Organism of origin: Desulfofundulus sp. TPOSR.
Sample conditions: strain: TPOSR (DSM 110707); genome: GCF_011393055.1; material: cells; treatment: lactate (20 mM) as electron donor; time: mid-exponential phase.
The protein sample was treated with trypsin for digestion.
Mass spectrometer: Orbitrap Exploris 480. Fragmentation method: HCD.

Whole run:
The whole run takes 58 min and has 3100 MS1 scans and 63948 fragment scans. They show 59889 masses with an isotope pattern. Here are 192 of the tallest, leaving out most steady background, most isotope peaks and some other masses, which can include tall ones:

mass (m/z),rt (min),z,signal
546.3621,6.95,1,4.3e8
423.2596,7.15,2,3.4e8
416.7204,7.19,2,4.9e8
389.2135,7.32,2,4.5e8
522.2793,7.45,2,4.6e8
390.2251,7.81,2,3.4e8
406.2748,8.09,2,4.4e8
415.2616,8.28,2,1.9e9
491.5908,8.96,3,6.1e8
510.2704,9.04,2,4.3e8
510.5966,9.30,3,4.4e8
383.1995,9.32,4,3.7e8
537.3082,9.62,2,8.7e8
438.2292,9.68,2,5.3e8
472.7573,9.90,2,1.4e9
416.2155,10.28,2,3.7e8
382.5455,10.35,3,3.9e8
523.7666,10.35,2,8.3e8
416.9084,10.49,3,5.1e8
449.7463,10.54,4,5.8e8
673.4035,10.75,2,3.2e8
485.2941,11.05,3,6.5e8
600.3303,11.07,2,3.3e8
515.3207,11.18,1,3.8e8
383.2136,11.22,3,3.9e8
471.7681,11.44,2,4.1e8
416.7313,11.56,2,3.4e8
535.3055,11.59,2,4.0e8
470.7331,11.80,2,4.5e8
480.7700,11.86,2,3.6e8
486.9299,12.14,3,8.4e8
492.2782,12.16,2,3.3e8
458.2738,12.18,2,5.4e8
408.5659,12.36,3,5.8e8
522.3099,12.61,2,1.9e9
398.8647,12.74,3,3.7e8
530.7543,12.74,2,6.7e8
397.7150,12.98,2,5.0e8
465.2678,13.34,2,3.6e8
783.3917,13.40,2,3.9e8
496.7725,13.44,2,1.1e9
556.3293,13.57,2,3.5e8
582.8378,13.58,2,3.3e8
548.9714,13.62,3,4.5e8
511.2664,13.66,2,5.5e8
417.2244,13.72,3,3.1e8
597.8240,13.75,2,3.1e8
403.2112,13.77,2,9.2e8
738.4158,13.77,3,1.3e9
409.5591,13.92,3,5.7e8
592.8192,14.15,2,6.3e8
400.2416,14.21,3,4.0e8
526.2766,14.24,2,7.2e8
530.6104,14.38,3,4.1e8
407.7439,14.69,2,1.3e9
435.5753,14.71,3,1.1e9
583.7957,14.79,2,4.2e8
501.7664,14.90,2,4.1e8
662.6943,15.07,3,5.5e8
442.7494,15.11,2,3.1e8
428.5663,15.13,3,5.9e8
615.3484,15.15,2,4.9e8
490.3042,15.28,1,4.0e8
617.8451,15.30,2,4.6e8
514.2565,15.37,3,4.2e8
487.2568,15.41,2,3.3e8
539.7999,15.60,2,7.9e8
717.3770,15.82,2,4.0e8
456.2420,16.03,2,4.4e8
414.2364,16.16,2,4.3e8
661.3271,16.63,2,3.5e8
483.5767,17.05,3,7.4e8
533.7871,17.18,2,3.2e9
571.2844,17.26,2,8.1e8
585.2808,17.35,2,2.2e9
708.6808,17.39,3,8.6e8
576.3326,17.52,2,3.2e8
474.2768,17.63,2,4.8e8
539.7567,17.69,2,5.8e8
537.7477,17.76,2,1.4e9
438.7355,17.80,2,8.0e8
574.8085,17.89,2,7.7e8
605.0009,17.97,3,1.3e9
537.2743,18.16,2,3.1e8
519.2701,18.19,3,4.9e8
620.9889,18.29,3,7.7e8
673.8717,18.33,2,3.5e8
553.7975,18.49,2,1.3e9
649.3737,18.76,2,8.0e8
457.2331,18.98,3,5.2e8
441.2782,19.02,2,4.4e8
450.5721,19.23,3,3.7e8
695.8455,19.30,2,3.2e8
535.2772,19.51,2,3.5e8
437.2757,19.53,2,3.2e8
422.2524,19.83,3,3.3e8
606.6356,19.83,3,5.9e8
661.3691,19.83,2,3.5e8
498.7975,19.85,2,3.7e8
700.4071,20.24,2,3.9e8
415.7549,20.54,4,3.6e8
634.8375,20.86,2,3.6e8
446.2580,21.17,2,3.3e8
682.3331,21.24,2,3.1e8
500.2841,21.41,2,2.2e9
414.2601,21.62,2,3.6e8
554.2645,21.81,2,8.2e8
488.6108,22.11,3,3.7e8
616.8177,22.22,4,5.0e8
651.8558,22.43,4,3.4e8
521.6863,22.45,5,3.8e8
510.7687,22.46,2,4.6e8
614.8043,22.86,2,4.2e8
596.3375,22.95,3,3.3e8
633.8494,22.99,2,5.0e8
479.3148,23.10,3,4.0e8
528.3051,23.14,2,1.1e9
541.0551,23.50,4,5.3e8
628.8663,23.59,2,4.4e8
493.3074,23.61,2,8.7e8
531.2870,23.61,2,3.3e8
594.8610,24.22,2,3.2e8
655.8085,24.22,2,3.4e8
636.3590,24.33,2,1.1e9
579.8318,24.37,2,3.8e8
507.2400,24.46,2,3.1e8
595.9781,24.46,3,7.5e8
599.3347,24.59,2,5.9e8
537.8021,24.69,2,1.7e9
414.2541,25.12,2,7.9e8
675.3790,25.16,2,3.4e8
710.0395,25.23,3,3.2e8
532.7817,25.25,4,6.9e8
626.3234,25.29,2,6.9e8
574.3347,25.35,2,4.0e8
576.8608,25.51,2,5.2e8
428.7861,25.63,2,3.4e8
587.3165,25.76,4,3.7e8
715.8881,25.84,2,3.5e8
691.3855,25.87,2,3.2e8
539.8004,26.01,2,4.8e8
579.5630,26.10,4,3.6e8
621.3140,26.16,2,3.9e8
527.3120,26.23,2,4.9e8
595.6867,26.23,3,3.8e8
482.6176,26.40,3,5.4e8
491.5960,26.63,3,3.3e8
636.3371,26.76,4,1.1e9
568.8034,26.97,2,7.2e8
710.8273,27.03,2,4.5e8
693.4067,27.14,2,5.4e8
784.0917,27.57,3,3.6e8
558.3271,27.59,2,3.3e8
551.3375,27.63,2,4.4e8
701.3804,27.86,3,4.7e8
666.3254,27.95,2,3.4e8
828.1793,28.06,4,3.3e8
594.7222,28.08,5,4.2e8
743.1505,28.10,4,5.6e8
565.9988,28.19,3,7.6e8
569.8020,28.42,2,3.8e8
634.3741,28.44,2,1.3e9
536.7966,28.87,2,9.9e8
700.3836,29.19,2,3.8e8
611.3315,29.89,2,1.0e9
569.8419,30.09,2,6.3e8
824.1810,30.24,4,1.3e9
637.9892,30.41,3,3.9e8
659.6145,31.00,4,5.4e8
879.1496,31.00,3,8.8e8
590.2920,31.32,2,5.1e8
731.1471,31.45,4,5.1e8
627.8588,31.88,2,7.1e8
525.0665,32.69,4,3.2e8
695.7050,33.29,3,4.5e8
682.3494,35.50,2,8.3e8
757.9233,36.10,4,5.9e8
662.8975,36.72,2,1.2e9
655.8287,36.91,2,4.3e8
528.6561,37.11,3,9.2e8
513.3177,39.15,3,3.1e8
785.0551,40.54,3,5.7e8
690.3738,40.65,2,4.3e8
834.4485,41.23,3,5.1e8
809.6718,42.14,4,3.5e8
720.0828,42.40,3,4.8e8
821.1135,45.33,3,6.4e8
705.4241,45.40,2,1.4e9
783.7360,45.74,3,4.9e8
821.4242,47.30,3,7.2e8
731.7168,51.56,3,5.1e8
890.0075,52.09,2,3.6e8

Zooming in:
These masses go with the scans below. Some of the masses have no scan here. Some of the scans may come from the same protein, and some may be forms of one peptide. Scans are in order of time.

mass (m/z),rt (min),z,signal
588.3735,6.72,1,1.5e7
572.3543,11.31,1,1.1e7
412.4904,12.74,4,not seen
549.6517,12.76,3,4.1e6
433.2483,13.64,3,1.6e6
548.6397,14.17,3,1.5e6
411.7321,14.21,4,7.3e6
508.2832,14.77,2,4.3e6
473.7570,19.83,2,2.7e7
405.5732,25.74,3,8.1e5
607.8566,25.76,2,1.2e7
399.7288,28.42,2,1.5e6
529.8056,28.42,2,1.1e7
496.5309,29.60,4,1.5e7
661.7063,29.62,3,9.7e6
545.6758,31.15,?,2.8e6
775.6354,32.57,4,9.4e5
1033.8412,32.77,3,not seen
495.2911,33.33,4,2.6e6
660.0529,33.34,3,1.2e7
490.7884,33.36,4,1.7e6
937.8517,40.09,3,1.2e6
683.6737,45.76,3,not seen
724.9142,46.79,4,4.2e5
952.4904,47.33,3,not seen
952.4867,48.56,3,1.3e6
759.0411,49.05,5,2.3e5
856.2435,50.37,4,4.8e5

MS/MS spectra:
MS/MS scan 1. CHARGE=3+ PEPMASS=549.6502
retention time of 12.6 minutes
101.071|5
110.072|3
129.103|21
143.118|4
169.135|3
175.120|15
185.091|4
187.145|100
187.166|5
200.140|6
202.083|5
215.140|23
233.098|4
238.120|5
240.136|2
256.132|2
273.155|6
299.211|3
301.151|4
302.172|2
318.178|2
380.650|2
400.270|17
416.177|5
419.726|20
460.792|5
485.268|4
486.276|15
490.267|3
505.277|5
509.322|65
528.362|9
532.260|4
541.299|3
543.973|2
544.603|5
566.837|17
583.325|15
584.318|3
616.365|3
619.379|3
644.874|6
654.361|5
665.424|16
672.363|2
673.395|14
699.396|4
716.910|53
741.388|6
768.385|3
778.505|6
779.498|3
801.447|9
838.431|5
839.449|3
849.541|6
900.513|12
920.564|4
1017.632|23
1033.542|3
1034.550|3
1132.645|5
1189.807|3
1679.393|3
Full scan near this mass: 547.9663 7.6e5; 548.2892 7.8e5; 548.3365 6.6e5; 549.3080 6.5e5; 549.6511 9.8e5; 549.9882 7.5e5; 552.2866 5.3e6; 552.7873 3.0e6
Proposed peptides:
* TLSGGVDPAALHKPKR, 99%
Ions assigned:
a2 187.145
y9++ 509.322
y14++ 716.910
b2 215.140
y9 1017.632
y10++ 566.837
y3 400.270
y5 665.424
y1 175.120
y13++ 673.395
y4 528.362
y7 849.541
y12++ 644.874
y6 778.505
y10 1132.645
y8++ 460.792
internal SGG 202.083
y8 920.564
internal SGGV 301.151
y11++ 616.365
imm H 110.072
b3 302.172
precursor-NH3+++ 543.973
internal PAA 240.136

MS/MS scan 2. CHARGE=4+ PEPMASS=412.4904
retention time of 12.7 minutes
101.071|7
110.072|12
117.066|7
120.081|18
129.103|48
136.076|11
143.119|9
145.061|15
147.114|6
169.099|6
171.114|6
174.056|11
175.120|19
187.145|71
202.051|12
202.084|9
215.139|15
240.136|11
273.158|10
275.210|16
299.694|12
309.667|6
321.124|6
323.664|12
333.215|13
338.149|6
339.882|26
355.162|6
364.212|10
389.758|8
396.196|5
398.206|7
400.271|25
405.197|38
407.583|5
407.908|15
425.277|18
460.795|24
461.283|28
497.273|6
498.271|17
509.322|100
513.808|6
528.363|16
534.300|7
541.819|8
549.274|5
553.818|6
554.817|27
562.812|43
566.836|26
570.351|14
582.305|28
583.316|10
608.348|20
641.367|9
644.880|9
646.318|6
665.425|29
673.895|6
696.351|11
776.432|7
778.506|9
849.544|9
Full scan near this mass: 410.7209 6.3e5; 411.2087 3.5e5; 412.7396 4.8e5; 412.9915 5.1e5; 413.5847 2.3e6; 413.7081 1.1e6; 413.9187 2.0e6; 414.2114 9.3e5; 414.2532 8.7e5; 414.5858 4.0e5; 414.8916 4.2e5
Same neutral mass as scan 1, in a different charge state and at about the same time. Recurring here: that scan's y4, y5, y6, y7, y8++, y9++, y10++ and y12++.
Proposed peptides:
* TLSGGVDPAALHKPKR, 99%
Ions assigned:
y9++ 509.322
a2 187.145
y5 665.425
y10++ 566.836
y9+++ 339.882
y3 400.271
y8++ 460.795
y1 175.120
y7++ 425.277
y4 528.363
b2 215.139
internal SG 145.061
y5++ 333.215
imm H 110.072
internal PAA 240.136
y12++ 644.880
internal SGG 202.084
y6 778.506
y7 849.544
y6++ 389.758
internal SG-CO 117.066
b5-H2O 398.206
internal DPAA 355.162
internal PA 169.099
b6-H2O 497.273

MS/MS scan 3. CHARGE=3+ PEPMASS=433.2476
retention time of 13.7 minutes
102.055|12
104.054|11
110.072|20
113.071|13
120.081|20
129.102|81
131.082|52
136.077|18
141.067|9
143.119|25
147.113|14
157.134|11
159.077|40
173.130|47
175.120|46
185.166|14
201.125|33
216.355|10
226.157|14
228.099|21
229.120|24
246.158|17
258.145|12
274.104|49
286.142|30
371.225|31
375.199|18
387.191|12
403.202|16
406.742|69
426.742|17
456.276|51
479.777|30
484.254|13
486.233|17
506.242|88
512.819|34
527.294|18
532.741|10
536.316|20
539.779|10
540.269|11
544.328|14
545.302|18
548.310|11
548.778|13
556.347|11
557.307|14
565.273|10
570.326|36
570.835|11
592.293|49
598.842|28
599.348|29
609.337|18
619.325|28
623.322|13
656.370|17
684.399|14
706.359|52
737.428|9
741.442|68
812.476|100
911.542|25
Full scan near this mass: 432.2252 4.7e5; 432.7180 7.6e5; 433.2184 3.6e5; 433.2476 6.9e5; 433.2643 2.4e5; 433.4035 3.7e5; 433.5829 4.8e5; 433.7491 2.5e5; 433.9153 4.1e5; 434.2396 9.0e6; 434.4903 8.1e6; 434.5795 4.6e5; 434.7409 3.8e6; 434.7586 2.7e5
Proposed peptides:
* TGDLVAGQVRGPK, 99%
Ions assigned:
y8 812.476
y1-H2O 129.102
y8++ 406.742
y7 741.442
a2 131.082
y9++ 456.276
b3 274.104
b2 159.077
y11++ 570.326
y10++ 512.819
y7++ 371.225
internal GDL 286.142
y12++ M+1 599.348
y12++ 598.842
y9 911.542
y2-H2O 226.157
y1 147.113
b4 387.191
b2-H2O 141.067

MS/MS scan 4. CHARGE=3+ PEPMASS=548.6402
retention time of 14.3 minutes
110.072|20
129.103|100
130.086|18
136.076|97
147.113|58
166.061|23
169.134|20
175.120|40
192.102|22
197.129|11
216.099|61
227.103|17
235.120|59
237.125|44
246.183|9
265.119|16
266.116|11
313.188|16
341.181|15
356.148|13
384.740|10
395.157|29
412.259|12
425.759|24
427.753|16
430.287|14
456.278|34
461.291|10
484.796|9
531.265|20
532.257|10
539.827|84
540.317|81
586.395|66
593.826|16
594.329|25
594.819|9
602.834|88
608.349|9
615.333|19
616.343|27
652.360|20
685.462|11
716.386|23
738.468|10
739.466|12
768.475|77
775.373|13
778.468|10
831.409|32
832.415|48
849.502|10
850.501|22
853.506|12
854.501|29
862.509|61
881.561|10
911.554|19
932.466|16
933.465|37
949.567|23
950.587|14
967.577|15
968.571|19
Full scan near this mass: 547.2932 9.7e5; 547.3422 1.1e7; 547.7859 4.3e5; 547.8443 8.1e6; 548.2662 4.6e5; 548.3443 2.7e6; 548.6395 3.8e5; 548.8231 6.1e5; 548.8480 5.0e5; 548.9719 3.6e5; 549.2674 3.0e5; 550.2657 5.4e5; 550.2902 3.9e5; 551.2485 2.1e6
Proposed peptides:
* SGPVVPPDRPPDVRR, 90%
Ions assigned:
y10++ 602.834
y1 175.120
b7-H2O 616.343
y10-NH3++ 594.329
y11++ 652.360
y10-H2O++ 593.826
a4 313.188
b4 341.181
y3 430.287

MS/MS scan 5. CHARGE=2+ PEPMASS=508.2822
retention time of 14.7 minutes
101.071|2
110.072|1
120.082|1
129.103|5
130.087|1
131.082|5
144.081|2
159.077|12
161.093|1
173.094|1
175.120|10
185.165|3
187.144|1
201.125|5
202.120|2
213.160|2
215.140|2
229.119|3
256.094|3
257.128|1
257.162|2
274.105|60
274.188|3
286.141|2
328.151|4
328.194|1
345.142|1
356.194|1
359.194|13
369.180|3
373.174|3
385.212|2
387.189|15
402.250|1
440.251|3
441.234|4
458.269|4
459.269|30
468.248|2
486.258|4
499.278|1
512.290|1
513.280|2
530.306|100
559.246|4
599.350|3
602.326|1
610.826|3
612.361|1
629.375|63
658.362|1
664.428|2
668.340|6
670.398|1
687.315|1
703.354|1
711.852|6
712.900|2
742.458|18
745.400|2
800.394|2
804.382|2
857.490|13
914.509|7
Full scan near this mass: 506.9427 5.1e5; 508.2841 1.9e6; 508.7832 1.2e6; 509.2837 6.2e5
Relative to scan 3, this peptide measures about 282.17 Da lighter. The peaks in common include scan 3's b2, b3 and b4. Moved by the same mass: that scan's y7 to 459.269 (y4 here), y8 to 530.306 (y5 here), y9 to 629.375 (y6 here).
Proposed peptides:
* TGDLVAGQVR, 99%
Ions assigned:
y5 530.306
y6 629.375
b3 274.105
y4 459.269
y7 742.458
b4 387.189
a4 359.194
y8 857.490
b2 159.077
y1 175.120
y9 914.509
internal DL-CO 201.125
a2 131.082
b5 486.258
internal LV-CO 185.165
internal DL 229.119
y2 274.188
b3-H2O 256.094
b4-H2O 369.180
internal LV 213.160
b5-H2O 468.248
y5-NH3 513.280
internal GDL 286.141
y2-NH3 257.162
imm Q 101.071
internal GDLV 385.212
internal AGQ 257.128
precursor-H2O++ 499.278
y3 402.250
internal VAGQ 356.194

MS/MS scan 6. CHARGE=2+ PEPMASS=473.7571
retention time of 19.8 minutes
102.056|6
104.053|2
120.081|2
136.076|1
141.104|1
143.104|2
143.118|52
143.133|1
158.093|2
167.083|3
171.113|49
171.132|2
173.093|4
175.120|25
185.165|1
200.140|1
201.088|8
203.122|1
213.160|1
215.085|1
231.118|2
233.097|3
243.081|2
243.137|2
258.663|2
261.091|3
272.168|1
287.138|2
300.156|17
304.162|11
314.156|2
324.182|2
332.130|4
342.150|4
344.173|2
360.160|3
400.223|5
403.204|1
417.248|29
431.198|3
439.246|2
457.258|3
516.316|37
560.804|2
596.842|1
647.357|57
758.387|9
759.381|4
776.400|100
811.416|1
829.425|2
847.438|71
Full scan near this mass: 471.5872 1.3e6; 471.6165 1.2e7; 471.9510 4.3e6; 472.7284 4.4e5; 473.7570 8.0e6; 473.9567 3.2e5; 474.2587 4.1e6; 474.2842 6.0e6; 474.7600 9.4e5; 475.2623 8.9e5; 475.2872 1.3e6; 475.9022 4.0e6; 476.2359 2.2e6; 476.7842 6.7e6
Proposed peptides:
* VAEMVLER, 99%
Ions assigned:
y6 776.400
y7 847.438
y5 647.357
a2 143.118
b2 171.113
y4 516.316
y3 417.248
y1 175.120
b3 300.156
y2 304.162
y6-H2O 758.387
internal AE 201.088
imm E 102.056
y3-NH3 400.223
internal AEM 332.130
y6-NH3 759.381
internal EMV-H2O 342.150
internal AE-CO 173.093
b4 431.198
internal EM 261.091
internal EMV 360.160
internal EM-CO 233.097
y4++ 258.663
internal LE 243.137
y2-NH3 287.138
y5++ 324.182
imm M 104.053
y7-H2O 829.425
internal MV 231.118
internal EM-H2O 243.081
y1-NH3 158.093
internal VL-CO 185.165
internal MV-CO 203.122
a4 403.204
internal VL 213.160

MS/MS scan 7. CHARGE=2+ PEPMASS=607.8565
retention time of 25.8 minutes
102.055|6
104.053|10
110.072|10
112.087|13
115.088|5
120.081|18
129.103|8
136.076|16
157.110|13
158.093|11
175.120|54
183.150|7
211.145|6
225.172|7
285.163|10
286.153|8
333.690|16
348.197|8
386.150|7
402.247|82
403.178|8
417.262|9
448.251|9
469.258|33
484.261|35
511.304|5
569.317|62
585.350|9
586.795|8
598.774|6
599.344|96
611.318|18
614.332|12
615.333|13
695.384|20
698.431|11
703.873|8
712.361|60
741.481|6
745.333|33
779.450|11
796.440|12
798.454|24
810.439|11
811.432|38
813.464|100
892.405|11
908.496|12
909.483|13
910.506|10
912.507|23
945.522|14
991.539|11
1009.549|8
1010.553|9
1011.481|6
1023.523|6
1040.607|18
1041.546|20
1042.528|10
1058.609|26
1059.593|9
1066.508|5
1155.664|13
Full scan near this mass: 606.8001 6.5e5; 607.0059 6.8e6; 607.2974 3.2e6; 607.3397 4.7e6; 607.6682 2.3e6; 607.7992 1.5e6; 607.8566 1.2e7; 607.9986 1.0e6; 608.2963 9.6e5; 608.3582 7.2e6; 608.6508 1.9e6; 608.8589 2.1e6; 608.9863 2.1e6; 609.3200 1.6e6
Proposed peptides:
* RLFPAIDVQR, 99%
Ions assigned:
b7 813.464
precursor-NH3++ 599.344
y3 402.247
y1 175.120
y9 1058.609
y7 798.454
b9 1040.607
imm F 120.081
y8 945.522
y1-H2O 157.110
imm R-NH3 112.087
b7-NH3 796.440
y1-NH3 158.093
b6 698.431
b3 417.262
b8-NH3++ 448.251
b5 585.350
y2-NH3 286.153
Likely co-fragmented peptide: YLSHLPVVVDPSHGIGK (3+), giving y5 511.304, b5 614.332, y7 695.384, y9 909.483

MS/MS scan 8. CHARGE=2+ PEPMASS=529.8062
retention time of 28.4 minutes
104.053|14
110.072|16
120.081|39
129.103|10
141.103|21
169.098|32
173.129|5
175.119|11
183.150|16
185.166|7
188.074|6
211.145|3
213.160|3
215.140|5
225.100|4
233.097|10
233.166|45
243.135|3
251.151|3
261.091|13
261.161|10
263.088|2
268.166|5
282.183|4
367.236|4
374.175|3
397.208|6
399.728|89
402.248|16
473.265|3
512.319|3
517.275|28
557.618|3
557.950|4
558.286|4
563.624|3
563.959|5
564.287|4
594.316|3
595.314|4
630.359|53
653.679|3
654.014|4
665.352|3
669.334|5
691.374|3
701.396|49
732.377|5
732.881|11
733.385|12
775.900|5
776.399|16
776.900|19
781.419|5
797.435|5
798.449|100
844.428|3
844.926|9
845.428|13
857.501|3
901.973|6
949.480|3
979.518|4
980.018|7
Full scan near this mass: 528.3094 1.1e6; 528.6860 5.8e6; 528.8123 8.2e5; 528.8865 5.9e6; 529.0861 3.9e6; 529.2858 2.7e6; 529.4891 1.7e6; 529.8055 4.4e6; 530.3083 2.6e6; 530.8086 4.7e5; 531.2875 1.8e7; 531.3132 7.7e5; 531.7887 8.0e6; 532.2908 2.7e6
Compared with scan 7, this peptide measures about 156.10 Da lighter. Recurring here: that scan's y1, y3 and y7. Shifted by that mass: scan 7's b3 to 261.161 (b2 here).
Proposed peptides:
* LFPAIDVQR, 99%
Ions assigned:
y7 798.449
y7++ 399.728
y5 630.359
y6 701.396
a2 233.166
imm F 120.081
internal PA 169.098
y4 517.275
internal PA-CO 141.103
y3 402.248
y1 175.119
b2 261.161
internal PAID 397.208
y7-NH3 781.419
internal PAI 282.183
y8++ 473.265

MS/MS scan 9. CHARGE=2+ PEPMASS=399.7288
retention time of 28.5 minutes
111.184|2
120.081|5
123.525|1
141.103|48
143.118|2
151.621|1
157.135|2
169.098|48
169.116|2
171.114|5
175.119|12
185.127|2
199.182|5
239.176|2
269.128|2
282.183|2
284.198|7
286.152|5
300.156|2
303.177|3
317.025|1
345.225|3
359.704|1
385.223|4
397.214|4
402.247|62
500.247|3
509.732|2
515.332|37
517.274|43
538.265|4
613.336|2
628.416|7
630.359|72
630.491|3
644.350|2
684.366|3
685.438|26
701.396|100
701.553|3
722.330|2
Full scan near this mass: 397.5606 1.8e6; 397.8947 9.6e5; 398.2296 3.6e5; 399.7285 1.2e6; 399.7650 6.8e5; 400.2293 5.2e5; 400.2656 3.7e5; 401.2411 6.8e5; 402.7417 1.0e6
Compared with scan 8, this peptide measures about 260.15 Da lighter. The two peak together, so the shorter may have broken off the longer in the ion source. The peaks in common include scan 8's y1, y3, y4, y5 and y6.
Proposed peptides:
* PAIDVQR, 99%
Ions assigned:
y6 701.396
y5 630.359
y3 402.247
b2 169.098
a2 141.103
y4 517.274
y1 175.119
y2-NH3 286.152
y3-NH3 385.223
b4 397.214
y2 303.177
y6-NH3 684.366
y4-NH3 500.247
b3 282.183
y5-NH3 613.336
internal AID 300.156
internal AI-CO 157.135
internal AI 185.127

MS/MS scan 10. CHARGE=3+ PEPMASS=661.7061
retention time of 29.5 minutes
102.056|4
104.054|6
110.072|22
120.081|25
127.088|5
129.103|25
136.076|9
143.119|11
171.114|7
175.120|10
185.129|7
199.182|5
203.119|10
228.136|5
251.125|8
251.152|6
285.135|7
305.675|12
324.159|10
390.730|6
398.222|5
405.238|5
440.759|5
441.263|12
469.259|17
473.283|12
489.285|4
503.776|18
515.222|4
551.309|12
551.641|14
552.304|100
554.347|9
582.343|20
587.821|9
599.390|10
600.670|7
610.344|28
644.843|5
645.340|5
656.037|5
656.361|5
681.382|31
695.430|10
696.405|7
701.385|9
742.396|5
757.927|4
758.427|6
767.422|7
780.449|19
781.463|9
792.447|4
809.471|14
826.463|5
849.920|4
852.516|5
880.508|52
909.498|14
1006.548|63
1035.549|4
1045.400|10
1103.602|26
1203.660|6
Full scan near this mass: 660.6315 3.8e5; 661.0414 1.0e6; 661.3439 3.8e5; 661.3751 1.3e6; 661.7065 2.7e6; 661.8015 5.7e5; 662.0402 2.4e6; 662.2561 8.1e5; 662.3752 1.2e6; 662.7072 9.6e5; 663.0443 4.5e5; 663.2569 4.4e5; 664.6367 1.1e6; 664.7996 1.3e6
Proposed peptides:
* LAFHLLNAPPEVAHNLAR, 99%
Ions assigned:
y10++ 552.304
y9 1006.548
b8 880.508
y6 681.382
y5 610.344
y10 1103.602
imm F 120.081
imm H 110.072
b5 582.343
y7 780.449
y9++ 503.776
b4 469.259
b7 809.471
y8 909.498
y15+++ M+1 551.641
a4 441.263
y15+++ 551.309
y5++ 305.675
y4 473.283
internal VA-CO 143.119
b6 695.430
internal PPE 324.159
y1 175.120
y11++ 587.821
a5 554.347
y13++ 701.385
internal FH 285.135
internal VA 171.114
b2 185.129
internal HL 251.152
y14++ M+1 758.427
b11 1203.660
y7++ 390.730
internal LN 228.136
y15++ 826.463
y12++ M+1 645.340
b7++ 405.238
b8++ 440.759
y12++ 644.843
internal FHL 398.222
a8 852.516
precursor-NH3+++ 656.037
b9++ 489.285
imm E 102.056
b7-NH3 792.447
y14++ 757.927

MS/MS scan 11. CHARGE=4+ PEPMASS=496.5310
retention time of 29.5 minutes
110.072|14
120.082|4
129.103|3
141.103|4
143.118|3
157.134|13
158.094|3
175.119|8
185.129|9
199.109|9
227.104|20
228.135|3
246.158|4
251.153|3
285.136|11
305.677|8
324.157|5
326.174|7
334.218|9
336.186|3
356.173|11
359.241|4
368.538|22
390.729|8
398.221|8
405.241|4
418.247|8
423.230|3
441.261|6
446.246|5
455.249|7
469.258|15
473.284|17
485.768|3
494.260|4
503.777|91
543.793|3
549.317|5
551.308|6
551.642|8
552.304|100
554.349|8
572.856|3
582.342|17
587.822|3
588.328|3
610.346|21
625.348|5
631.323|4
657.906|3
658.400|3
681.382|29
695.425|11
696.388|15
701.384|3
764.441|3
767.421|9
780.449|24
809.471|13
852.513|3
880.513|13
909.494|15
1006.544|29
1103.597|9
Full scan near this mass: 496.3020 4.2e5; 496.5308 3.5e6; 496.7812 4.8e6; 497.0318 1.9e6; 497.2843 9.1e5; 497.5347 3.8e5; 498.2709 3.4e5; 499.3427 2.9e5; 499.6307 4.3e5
The same neutral mass as scan 10, at another charge and at about the same time. Recurring here: that scan's y8, y9, y9++, y10, y10++, y11++, y13++ and y15+++.
Proposed peptides:
* LAFHLLNAPPEVAHNLAR, 99%
Ions assigned:
y10++ 552.304
y9++ 503.777
y6 681.382
y9 1006.544
y7 780.449
y10+++ 368.538
y5 610.346
internal PE 227.104
b5 582.342
y4 473.284
b4 469.258
y8 909.494
imm H 110.072
b8 880.513
b7 809.471
a2 157.134
internal AFH 356.173
b6 695.425
internal FH 285.136
y10 1103.597
internal PE-CO 199.109
b2 185.129
a5 554.349
internal FHL 398.221
y7++ 390.729
y5++ 305.677
y15+++ M+1 551.642
y1 175.119
y8++ 455.249
internal PEV 326.174
y15+++ 551.308
a4 441.261
y8-H2O++ 446.246
internal PPE 324.157
y3 359.241
internal PPEVAH 631.323
y2 246.158
internal PPEVA 494.260
b7++ 405.241
imm F 120.082
y11++ M+1 588.328
y11++ 587.822
y1-NH3 158.094
internal HL 251.153
y9+++ 336.186
internal LN 228.135
y10-NH3++ 543.793
a8 852.513
y13++ 701.384

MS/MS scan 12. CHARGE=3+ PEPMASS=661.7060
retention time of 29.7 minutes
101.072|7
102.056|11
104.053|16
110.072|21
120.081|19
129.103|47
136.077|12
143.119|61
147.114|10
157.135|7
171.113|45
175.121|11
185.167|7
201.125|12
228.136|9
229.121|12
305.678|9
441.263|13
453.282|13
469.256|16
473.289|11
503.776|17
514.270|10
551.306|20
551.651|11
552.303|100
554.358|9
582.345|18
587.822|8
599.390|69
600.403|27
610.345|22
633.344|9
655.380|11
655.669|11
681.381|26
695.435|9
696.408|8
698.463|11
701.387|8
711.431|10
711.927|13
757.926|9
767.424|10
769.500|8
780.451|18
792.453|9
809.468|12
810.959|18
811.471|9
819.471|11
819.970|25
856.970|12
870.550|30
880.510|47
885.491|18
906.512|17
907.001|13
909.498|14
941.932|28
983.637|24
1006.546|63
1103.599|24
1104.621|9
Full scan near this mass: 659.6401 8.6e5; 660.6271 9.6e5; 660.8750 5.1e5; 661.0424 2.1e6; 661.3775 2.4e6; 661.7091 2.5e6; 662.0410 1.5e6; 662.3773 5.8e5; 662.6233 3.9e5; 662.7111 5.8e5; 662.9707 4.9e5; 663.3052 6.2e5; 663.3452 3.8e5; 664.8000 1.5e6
Same precursor as scan 10 and at about the same time. The peaks in common include that scan's y9, y9++, y10, y10++, y11++, y13++, y14++ and y15+++.
Proposed peptides:
* LAFHLLNAPPEVAHNLAR, 99%
Ions assigned:
y10++ 552.303
y9 1006.546
b8 880.510
y6 681.381
y10 1103.599
y5 610.345
imm H 110.072
y15+++ 551.306
imm F 120.081
y7 780.451
b5 582.345
y9++ 503.776
b4 469.256
y8 909.498
a4 441.263
b7 809.468
internal EV 229.121
internal EV-CO 201.125
imm E 102.056
y4 473.289
y1 175.121
b6 695.435
b7-NH3 792.453
internal LN 228.136
y14++ 757.926
y5++ 305.678
y11++ 587.822
y13++ 701.387
a2 157.135
Likely co-fragmented peptide: AVVEENENILTAVPGIGKK (3+), giving y1 147.114, b2 171.113, y6 599.390, y7 698.463, y8 769.500, y9 870.550

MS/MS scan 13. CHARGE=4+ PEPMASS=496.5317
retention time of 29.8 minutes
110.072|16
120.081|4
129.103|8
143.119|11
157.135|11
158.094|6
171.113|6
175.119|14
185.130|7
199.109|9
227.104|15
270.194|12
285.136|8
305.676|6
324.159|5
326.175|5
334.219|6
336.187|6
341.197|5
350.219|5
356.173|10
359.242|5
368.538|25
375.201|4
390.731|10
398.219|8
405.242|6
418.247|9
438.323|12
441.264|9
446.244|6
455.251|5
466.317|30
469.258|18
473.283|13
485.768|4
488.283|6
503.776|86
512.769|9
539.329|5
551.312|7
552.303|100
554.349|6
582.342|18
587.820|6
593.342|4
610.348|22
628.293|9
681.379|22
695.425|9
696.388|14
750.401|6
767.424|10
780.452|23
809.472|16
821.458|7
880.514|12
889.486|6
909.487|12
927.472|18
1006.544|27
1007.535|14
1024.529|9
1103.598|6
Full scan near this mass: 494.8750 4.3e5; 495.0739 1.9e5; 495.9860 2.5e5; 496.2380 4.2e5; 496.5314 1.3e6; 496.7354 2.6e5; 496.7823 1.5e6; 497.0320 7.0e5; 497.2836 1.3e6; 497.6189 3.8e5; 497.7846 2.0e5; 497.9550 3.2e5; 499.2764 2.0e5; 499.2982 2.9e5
Same neutral mass as scan 10, in a different charge state and at about the same time. Shared peaks include scan 10's y7++, y8, y9, y9++, y10, y10++, y11++ and y15+++.
Proposed peptides:
* LAFHLLNAPPEVAHNLAR, 99%
Ions assigned:
y10++ 552.303
y9++ 503.776
y9 1006.544
y10+++ 368.538
y7 780.452
y6 681.379
y5 610.348
b5 582.342
b4 469.258
imm H 110.072
b7 809.472
internal PE 227.104
y1 175.119
y4 473.283
y8 909.487
b8 880.514
a2 157.135
internal VA-CO 143.119
internal AFH 356.173
y7++ 390.731
internal PE-CO 199.109
b6 695.425
a4 441.264
internal FH 285.136
internal FHL 398.219
b2 185.130
y15+++ 551.312
y5++ 305.676
y9+++ 336.187
a5 554.349
y10 1103.598
y1-NH3 158.094
b7++ 405.242
y11++ 587.820
internal VA 171.113
y8-H2O++ 446.244
internal PEV 326.175
internal PPE 324.159
y8++ 455.251
y6++ 341.197
y3 359.242
imm F 120.081

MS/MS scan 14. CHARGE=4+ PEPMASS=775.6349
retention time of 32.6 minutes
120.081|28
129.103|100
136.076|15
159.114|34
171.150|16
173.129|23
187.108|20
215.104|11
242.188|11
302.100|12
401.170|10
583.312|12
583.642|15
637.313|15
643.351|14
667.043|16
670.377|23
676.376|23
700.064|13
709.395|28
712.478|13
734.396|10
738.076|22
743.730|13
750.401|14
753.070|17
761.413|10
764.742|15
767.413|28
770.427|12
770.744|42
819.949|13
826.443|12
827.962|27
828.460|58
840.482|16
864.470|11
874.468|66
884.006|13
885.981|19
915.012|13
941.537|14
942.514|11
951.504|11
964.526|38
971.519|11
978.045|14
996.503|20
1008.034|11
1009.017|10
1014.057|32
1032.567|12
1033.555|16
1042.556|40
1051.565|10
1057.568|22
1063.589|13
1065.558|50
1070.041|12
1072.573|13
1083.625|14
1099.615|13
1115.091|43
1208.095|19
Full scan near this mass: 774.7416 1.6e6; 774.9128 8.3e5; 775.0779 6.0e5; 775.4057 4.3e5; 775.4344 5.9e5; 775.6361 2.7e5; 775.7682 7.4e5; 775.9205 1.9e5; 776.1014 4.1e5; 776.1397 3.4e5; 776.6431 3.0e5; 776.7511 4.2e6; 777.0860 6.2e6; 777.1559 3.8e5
Proposed peptides:
* SVDGEVVSSTFDEPPENHVKVAEMVLER, 60%
* other, 40%
Ions assigned:
y15++ 874.468
a2 159.114
imm F 120.081
y9-NH3 1057.568
y17++ 996.503
b2 187.108
y15+++ M+1 583.642
y18++ 1070.041
y15+++ 583.312

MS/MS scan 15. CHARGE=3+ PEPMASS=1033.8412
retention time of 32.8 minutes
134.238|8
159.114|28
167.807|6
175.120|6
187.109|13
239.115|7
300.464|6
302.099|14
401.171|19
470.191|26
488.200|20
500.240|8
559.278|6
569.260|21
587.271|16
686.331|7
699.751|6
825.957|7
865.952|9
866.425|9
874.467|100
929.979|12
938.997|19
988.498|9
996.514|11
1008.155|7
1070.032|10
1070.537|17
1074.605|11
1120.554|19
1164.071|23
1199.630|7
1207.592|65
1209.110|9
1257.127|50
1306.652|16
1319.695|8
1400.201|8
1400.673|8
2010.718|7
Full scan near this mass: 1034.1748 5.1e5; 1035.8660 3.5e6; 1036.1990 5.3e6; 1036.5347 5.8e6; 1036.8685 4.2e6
Proposed peptides:
* SVDGEVVSSTFDEPPENHVKVAEMVLER, 90%
Ions assigned:
y15++ 874.467
y21++ 1207.592
y22++ 1257.127
a2 159.114
b5-H2O 470.191
y20++ 1164.071
b6-H2O 569.260
b5 488.200
y19++ 1120.554
y16++ 938.997
internal VDGE 401.171
y18++ M+1 1070.537
y23++ 1306.652
b6 587.271
internal DGE 302.099
b2 187.109
y16-H2O++ 929.979
y17++ 996.514
y9 1074.605
y18++ 1070.032
y15-NH3++ 865.952
b7 686.331
a6 559.278
y1 175.120

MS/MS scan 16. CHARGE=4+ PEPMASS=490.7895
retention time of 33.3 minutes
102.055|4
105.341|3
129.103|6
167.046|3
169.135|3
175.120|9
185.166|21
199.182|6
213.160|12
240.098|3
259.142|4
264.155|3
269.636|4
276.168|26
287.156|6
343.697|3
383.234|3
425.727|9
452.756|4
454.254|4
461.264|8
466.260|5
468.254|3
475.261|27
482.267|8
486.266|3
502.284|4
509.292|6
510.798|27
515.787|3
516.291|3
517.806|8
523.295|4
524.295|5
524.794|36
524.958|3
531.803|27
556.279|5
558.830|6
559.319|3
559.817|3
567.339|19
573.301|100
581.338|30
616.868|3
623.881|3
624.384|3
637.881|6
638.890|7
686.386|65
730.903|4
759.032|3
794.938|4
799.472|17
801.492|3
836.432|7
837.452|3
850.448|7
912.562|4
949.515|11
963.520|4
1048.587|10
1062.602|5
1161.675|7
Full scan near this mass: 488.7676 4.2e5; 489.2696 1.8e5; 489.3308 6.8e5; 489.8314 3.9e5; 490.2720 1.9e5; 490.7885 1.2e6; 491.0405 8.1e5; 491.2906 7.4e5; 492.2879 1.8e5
Proposed peptides:
* LVEHKQDVVILLDS[Dehydrated]ITR, 50%
* LVEHKQDVVILLD[Dehydrated]SITR, 40%
Localization is not certain.
Ions assigned for the leading candidate:
y5 573.301
y6 686.386
b9++ 524.794
b10++ 581.338
b8++ 475.261
y2 276.168
a2 185.166
y7 799.472
b2 213.160
b8 949.515
b9 1048.587
y1 175.120
b7++ 425.727
b7 850.448
b10 1161.675
y5++ 287.156
b11++ 637.881
b8-H2O++ 466.260
y5-NH3 556.279
imm E 102.055
y8 912.562
y2-NH3 259.142
b9-H2O++ M+1 516.291
y6++ 343.697
b9-H2O++ 515.787

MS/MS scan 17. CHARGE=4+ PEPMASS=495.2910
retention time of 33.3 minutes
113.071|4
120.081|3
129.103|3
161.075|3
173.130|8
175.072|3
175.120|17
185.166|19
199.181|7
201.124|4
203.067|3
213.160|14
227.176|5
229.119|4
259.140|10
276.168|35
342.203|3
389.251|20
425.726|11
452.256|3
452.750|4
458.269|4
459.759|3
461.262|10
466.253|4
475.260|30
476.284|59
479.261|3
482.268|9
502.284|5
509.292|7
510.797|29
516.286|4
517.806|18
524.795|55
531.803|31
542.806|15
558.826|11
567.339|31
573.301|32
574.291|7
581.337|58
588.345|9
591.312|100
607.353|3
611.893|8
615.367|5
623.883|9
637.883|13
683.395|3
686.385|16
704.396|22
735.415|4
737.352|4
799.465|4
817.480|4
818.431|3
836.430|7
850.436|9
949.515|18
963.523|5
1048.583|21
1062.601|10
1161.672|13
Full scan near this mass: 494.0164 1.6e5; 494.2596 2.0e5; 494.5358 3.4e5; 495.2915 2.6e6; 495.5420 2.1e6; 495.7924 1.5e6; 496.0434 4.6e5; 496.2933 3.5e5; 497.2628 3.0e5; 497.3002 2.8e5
Proposed peptides:
* LVEHKQDVVILLDSITR, 99%
Ions assigned:
y5 591.312
y4 476.284
b10++ 581.337
b9++ 524.795
y2 276.168
y5-H2O 573.301
b8++ 475.260
y6 704.396
b9 1048.583
y3 389.251
a2 185.166
b8 949.515
y1 175.120
b2 213.160
b10 1161.672
b11++ 637.883
b7++ 425.726
y2-NH3 259.140
b7 850.436
internal SI-CO 173.130
internal IL-CO 199.181
internal IL 227.176
internal SI 201.124
b9-NH3++ 516.286
internal VE 229.119
y4-H2O 458.269
y7 817.480
b8-H2O++ 466.253
y7-H2O 799.465
b6 735.415
internal DS-CO 175.072
b3 342.203
b4 479.261
b5 607.353
internal DS 203.067

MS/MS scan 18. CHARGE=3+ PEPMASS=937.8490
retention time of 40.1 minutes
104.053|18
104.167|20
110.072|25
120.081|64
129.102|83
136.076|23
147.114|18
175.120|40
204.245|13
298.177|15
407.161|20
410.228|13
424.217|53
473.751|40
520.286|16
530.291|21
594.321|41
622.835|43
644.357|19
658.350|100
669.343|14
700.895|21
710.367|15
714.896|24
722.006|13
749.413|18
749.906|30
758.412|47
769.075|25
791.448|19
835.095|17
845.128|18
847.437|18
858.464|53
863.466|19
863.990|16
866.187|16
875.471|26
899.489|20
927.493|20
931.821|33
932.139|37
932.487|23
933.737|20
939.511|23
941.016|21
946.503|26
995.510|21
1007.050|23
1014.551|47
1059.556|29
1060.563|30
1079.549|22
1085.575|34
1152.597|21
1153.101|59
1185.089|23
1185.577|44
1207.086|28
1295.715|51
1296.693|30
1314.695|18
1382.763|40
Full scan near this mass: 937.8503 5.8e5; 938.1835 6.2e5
Proposed peptides:
* GYRGLYHVLQGAISPLAGVGPDDLTIK picked at isotope +1, 99%
Ions assigned:
b12++ 658.350
y1-H2O 129.102
y8 858.464
b7++ 424.217
y13 1295.715
y10 1014.551
b14++ 758.412
b11++ 622.835
b10++ 594.321
y14 1382.763
b8++ 473.751
y11 1085.575
precursor-NH3+++ 931.821
b14-NH3++ 749.906
b9 M+1 1060.563
b9 1059.556
b8 946.503
imm H 110.072
b13++ 714.896
imm Y 136.076
y9-H2O 939.511
b9++ 530.291
b18++ 927.493
b16++ 863.466
y1 147.114
b14-H2O++ 749.413
b7 847.437
b6 710.367
internal ISP 298.177

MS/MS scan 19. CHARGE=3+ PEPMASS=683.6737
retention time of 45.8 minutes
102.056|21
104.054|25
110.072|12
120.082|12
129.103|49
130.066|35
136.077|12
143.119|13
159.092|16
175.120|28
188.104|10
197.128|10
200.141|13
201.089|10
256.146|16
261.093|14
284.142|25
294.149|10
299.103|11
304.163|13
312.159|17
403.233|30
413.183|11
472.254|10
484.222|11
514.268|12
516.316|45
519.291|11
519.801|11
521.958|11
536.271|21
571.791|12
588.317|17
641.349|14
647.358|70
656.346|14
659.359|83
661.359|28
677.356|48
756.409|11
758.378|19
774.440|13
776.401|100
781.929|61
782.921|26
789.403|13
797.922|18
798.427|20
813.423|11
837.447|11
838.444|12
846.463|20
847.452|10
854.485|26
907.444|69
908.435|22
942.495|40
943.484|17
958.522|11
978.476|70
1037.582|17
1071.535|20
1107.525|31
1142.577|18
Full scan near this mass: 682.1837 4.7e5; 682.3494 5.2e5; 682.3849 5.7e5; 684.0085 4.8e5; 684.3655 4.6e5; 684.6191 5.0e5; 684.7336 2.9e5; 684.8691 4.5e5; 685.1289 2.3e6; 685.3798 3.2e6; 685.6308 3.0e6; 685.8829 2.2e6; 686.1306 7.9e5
Proposed peptides:
* KATVGMAPWEAMEMLVER, 99%
Ions assigned:
y6 776.401
b7 659.359
y8 978.476
y5 647.358
y7 907.444
y4 516.316
b9 942.495
y9 1107.525
y3 403.233
y1 175.120
internal PW 284.142
imm M 104.054
b10++ 536.271
imm E 102.056
b10 1071.535
b11 1142.577
b6 588.317
imm W 159.092
internal PW-CO 256.146
internal ME 261.093
b7-H2O 641.349
y2 304.163
b2 200.141
b11++ 571.791
internal PWE 413.183
internal APWE 484.222
b8 756.409
internal EA 201.089

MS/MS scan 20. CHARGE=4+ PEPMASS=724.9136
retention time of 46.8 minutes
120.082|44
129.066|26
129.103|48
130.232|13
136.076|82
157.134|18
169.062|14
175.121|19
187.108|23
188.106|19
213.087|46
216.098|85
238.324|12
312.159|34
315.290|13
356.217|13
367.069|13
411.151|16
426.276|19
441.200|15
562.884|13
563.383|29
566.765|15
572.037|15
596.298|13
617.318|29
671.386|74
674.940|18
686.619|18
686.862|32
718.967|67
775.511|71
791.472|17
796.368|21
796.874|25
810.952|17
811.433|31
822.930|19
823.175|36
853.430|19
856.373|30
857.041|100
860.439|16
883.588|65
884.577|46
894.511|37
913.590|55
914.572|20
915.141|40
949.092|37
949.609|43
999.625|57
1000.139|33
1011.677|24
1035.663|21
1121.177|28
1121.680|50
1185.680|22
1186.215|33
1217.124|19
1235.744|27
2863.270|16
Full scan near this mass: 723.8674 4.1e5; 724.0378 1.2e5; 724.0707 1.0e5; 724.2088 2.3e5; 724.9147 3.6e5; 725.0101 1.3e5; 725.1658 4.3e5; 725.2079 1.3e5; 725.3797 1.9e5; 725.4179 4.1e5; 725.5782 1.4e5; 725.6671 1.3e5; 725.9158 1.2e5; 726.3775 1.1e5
Proposed peptides:
* TNPDVEGDATALYLAQLIKPLGLKVTR, 99%
Ions assigned:
y15++ 857.041
b2 216.098
imm Y 136.076
y14++ 775.511
y13++ 718.967
y8 883.588
y18++ 999.625
y16++ 913.590
y21++ M+1 1121.680
internal PD 213.087
y25+++ 894.511
y17++ 949.092
y21++ 1121.177
y9 1011.677
y22++ 1185.680
a2 188.106
y1 175.121
y12-NH3++ 674.940
b4-NH3 411.151
internal PDVE 441.200
y10++ 562.884

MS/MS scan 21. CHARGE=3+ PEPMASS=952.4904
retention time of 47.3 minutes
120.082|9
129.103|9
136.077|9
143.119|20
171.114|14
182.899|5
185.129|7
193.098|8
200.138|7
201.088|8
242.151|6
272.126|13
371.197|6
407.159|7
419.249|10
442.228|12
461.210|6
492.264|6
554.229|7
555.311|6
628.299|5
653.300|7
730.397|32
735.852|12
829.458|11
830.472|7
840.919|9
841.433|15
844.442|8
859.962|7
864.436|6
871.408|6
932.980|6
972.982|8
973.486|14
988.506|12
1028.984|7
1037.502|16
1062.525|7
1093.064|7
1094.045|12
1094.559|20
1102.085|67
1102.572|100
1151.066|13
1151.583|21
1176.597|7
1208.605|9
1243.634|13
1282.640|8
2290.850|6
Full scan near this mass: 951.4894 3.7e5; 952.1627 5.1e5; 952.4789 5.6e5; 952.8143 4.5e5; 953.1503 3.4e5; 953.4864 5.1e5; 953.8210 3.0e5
Proposed peptides:
* AVAEALNLEYTPLHEVM[Oxidation]D[Methyl]VPVDLMR, 60%
* AVAEALNLEYTPLHE[Methyl]VM[Oxidation]DVPVDLMR, 25%
* other, 15%
Localization is not certain.
Ions assigned for the leading candidate:
y6 730.397
a2 143.119
y17++ 1037.502
y16++ M+1 973.486
b2 171.114
y19++ 1151.066
internal AEA 272.126
b5 442.228
y12++ 735.852
y18++ 1094.045
y7 829.458
y3 419.249
imm Y 136.077
y14++ 840.919
y16++ 972.982
y17-NH3++ 1028.984
b4 371.197
b3 242.151
b6 555.311

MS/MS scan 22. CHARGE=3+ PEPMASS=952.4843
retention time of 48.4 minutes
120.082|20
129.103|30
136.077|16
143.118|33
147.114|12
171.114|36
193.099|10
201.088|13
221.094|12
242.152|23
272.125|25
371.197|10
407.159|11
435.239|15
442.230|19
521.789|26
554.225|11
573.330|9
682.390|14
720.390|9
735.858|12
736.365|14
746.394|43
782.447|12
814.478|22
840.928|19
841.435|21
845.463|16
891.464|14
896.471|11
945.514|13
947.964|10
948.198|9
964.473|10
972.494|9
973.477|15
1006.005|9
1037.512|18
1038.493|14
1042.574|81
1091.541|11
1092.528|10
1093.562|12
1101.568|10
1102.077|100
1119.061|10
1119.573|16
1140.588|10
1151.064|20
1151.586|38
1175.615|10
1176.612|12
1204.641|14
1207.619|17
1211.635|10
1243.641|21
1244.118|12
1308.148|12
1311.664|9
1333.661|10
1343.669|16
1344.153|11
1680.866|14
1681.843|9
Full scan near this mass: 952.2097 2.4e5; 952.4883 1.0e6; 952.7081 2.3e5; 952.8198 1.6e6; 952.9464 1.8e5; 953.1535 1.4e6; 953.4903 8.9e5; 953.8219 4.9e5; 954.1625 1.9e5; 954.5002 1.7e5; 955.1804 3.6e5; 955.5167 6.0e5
Proposed peptides:
* AVAEALNLEYTPLHE[Methyl]VMDVPVDLM[Oxidation]R, 75%
* AVAEALNLEYTPLHEVMD[Methyl]VPVDLM[Oxidation]R, 10%
* other, 15%
Localization is not certain.
Ions assigned for the leading candidate:
y6 746.394
b2 171.114
a2 143.118
internal AEA 272.125
b3 242.152
y14++ M+1 841.435
y19++ 1151.064
b5 442.230
y14++ 840.928
y17++ 1037.512
y20++ 1207.619
imm Y 136.077
y7 845.463
y3 435.239
y6-CH4SO 682.390
y12++ M+1 736.365
y15++ 891.464
y14 1680.866
b8 782.447
b11 M+1 1176.612
y12++ 735.858
y9 1091.541
b11 1175.615
y16-NH3++ 964.473
y11 1333.661
b4 371.197
b18++ 1006.005

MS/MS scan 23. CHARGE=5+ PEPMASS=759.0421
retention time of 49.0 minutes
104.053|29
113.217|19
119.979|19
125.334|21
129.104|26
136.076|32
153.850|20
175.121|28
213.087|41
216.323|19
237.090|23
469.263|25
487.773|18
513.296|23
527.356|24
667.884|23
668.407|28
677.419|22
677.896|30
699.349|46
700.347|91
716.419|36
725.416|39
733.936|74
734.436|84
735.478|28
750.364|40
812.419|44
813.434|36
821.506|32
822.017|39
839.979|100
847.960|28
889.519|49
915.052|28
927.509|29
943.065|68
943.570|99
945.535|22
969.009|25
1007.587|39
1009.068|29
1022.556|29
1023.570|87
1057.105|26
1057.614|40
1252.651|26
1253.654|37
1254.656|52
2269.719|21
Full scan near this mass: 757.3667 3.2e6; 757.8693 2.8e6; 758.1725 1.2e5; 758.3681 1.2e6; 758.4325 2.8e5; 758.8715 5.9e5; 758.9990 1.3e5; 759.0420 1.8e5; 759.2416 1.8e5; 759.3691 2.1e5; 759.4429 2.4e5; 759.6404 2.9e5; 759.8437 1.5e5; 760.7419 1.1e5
Proposed peptides:
* LGEGKIKEVILATNPDVEGDATALYLAQLIKPLGLK, 60%
* other, 40%
Ions assigned:
b16++ 839.979
y18++ M+1 943.570
b14++ M+1 734.436
b14++ 733.936
y18++ 943.065
b17++ 889.519
y20++ M+1 1057.614
b14-NH3++ 725.416
y19++ 1007.587
imm Y 136.076
y15++ 821.506
y29+++ 1022.556
b13-NH3++ 668.407
y13++ 735.478
y20++ 1057.105
y1-H2O 129.104
b9-NH3++ 469.263
y5 527.356

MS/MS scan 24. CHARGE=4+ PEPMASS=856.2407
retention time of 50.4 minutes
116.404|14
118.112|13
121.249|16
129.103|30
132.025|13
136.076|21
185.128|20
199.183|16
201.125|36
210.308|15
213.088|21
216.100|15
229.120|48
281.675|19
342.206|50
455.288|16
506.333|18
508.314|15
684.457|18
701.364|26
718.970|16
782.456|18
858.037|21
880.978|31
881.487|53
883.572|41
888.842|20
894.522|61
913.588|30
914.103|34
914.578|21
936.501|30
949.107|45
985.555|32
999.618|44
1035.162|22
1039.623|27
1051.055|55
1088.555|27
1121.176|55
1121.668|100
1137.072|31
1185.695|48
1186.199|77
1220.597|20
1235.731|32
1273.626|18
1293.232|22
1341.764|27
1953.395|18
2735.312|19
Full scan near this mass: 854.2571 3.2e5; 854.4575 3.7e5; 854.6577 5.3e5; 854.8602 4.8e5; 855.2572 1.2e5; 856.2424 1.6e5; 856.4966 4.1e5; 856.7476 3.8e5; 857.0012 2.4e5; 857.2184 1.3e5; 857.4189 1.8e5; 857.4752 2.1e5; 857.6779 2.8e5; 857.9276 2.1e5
Against scan 20, the neutral mass is about 525.31 Da heavier. Shared peaks include scan 20's y8, y13++, y16++, y17++, y18++, y21++, y22++ and y25+++.
Proposed peptides:
* EVILATNPDVEGDATALYLAQLIKPLGLKVTR, 90%
Ions assigned:
y21++ M+1 1121.668
y22++ M+1 1186.199
y25+++ 894.522
y21++ 1121.176
b3 342.206
b2 229.120
y22++ 1185.695
y17++ 949.107
y18++ 999.618
y8 883.572
a2 201.125
y16++ 913.588
y19++ 1035.162
imm Y 136.076
b12-H2O 1220.597
y9++ 506.333
y13++ 718.970
b4 455.288
b5-H2O 508.314

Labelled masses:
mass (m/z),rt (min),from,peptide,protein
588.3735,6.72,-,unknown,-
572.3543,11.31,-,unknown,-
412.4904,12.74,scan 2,TLSGGVDPAALHKPKR,rho
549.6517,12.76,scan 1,TLSGGVDPAALHKPKR,rho
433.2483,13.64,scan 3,TGDLVAGQVRGPK,rho
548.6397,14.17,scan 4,SGPVVPPDRPPDVRR,rho
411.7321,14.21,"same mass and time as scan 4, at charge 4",SGPVVPPDRPPDVRR,rho
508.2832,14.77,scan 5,TGDLVAGQVR,rho
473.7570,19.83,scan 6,VAEMVLER,rho
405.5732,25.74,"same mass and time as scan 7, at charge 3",RLFPAIDVQR,rho
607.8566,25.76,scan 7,RLFPAIDVQR,rho
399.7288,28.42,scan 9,PAIDVQR,rho
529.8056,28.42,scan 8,LFPAIDVQR,rho
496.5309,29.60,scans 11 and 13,LAFHLLNAPPEVAHNLAR,recR
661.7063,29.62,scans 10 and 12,LAFHLLNAPPEVAHNLAR,recR
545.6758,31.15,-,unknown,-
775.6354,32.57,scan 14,SVDGEVVSSTFDEPPENHVKVAEMVLER (uncertain),"rho, if the peptide is right"
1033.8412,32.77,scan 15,SVDGEVVSSTFDEPPENHVKVAEMVLER,rho
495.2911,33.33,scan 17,LVEHKQDVVILLDSITR,rho
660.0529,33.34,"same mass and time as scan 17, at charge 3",LVEHKQDVVILLDSITR,rho
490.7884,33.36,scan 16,LVEHKQDVVILLDS[Dehydrated]ITR (site uncertain),rho
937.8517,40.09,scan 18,GYRGLYHVLQGAISPLAGVGPDDLTIK picked at isotope +1,recR
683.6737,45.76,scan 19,KATVGMAPWEAMEMLVER,rho
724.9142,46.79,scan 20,TNPDVEGDATALYLAQLIKPLGLKVTR,recR
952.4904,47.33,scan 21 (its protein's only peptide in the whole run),AVAEALNLEYTPLHEVM[Oxidation]D[Methyl]VPVDLMR (site uncertain),ald (rests on one peptide)
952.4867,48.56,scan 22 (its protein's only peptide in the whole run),AVAEALNLEYTPLHE[Methyl]VMDVPVDLM[Oxidation]R (site uncertain),ald (rests on one peptide)
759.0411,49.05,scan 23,LGEGKIKEVILATNPDVEGDATALYLAQLIKPLGLK (uncertain),"recR, if the peptide is right"
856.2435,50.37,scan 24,EVILATNPDVEGDATALYLAQLIKPLGLKVTR,recR

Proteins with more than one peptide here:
- Scans 1, 2, 3, 4, 5, 6, 7, 8, 9, 15, 16, 17 and 19: 11 peptides of Transcription termination factor Rho (rho, A0A1M6KCL8, Desulfofundulus thermosubterraneus). These scans cover residues 81-93, 207-234, 238-254, 269-284, 338-347, 370-387 and 407-421 of its 428 residues. Scan 14 may belong here too.
- Scans 10, 11, 12, 13, 18, 20 and 24: 4 peptides of Recombination protein RecR (recR, A0A1M6HTX5, Desulfofundulus thermosubterraneus). These scans cover residues 29-46, 100-126 and 139-170 of its 199 residues. Scan 23 may belong here too.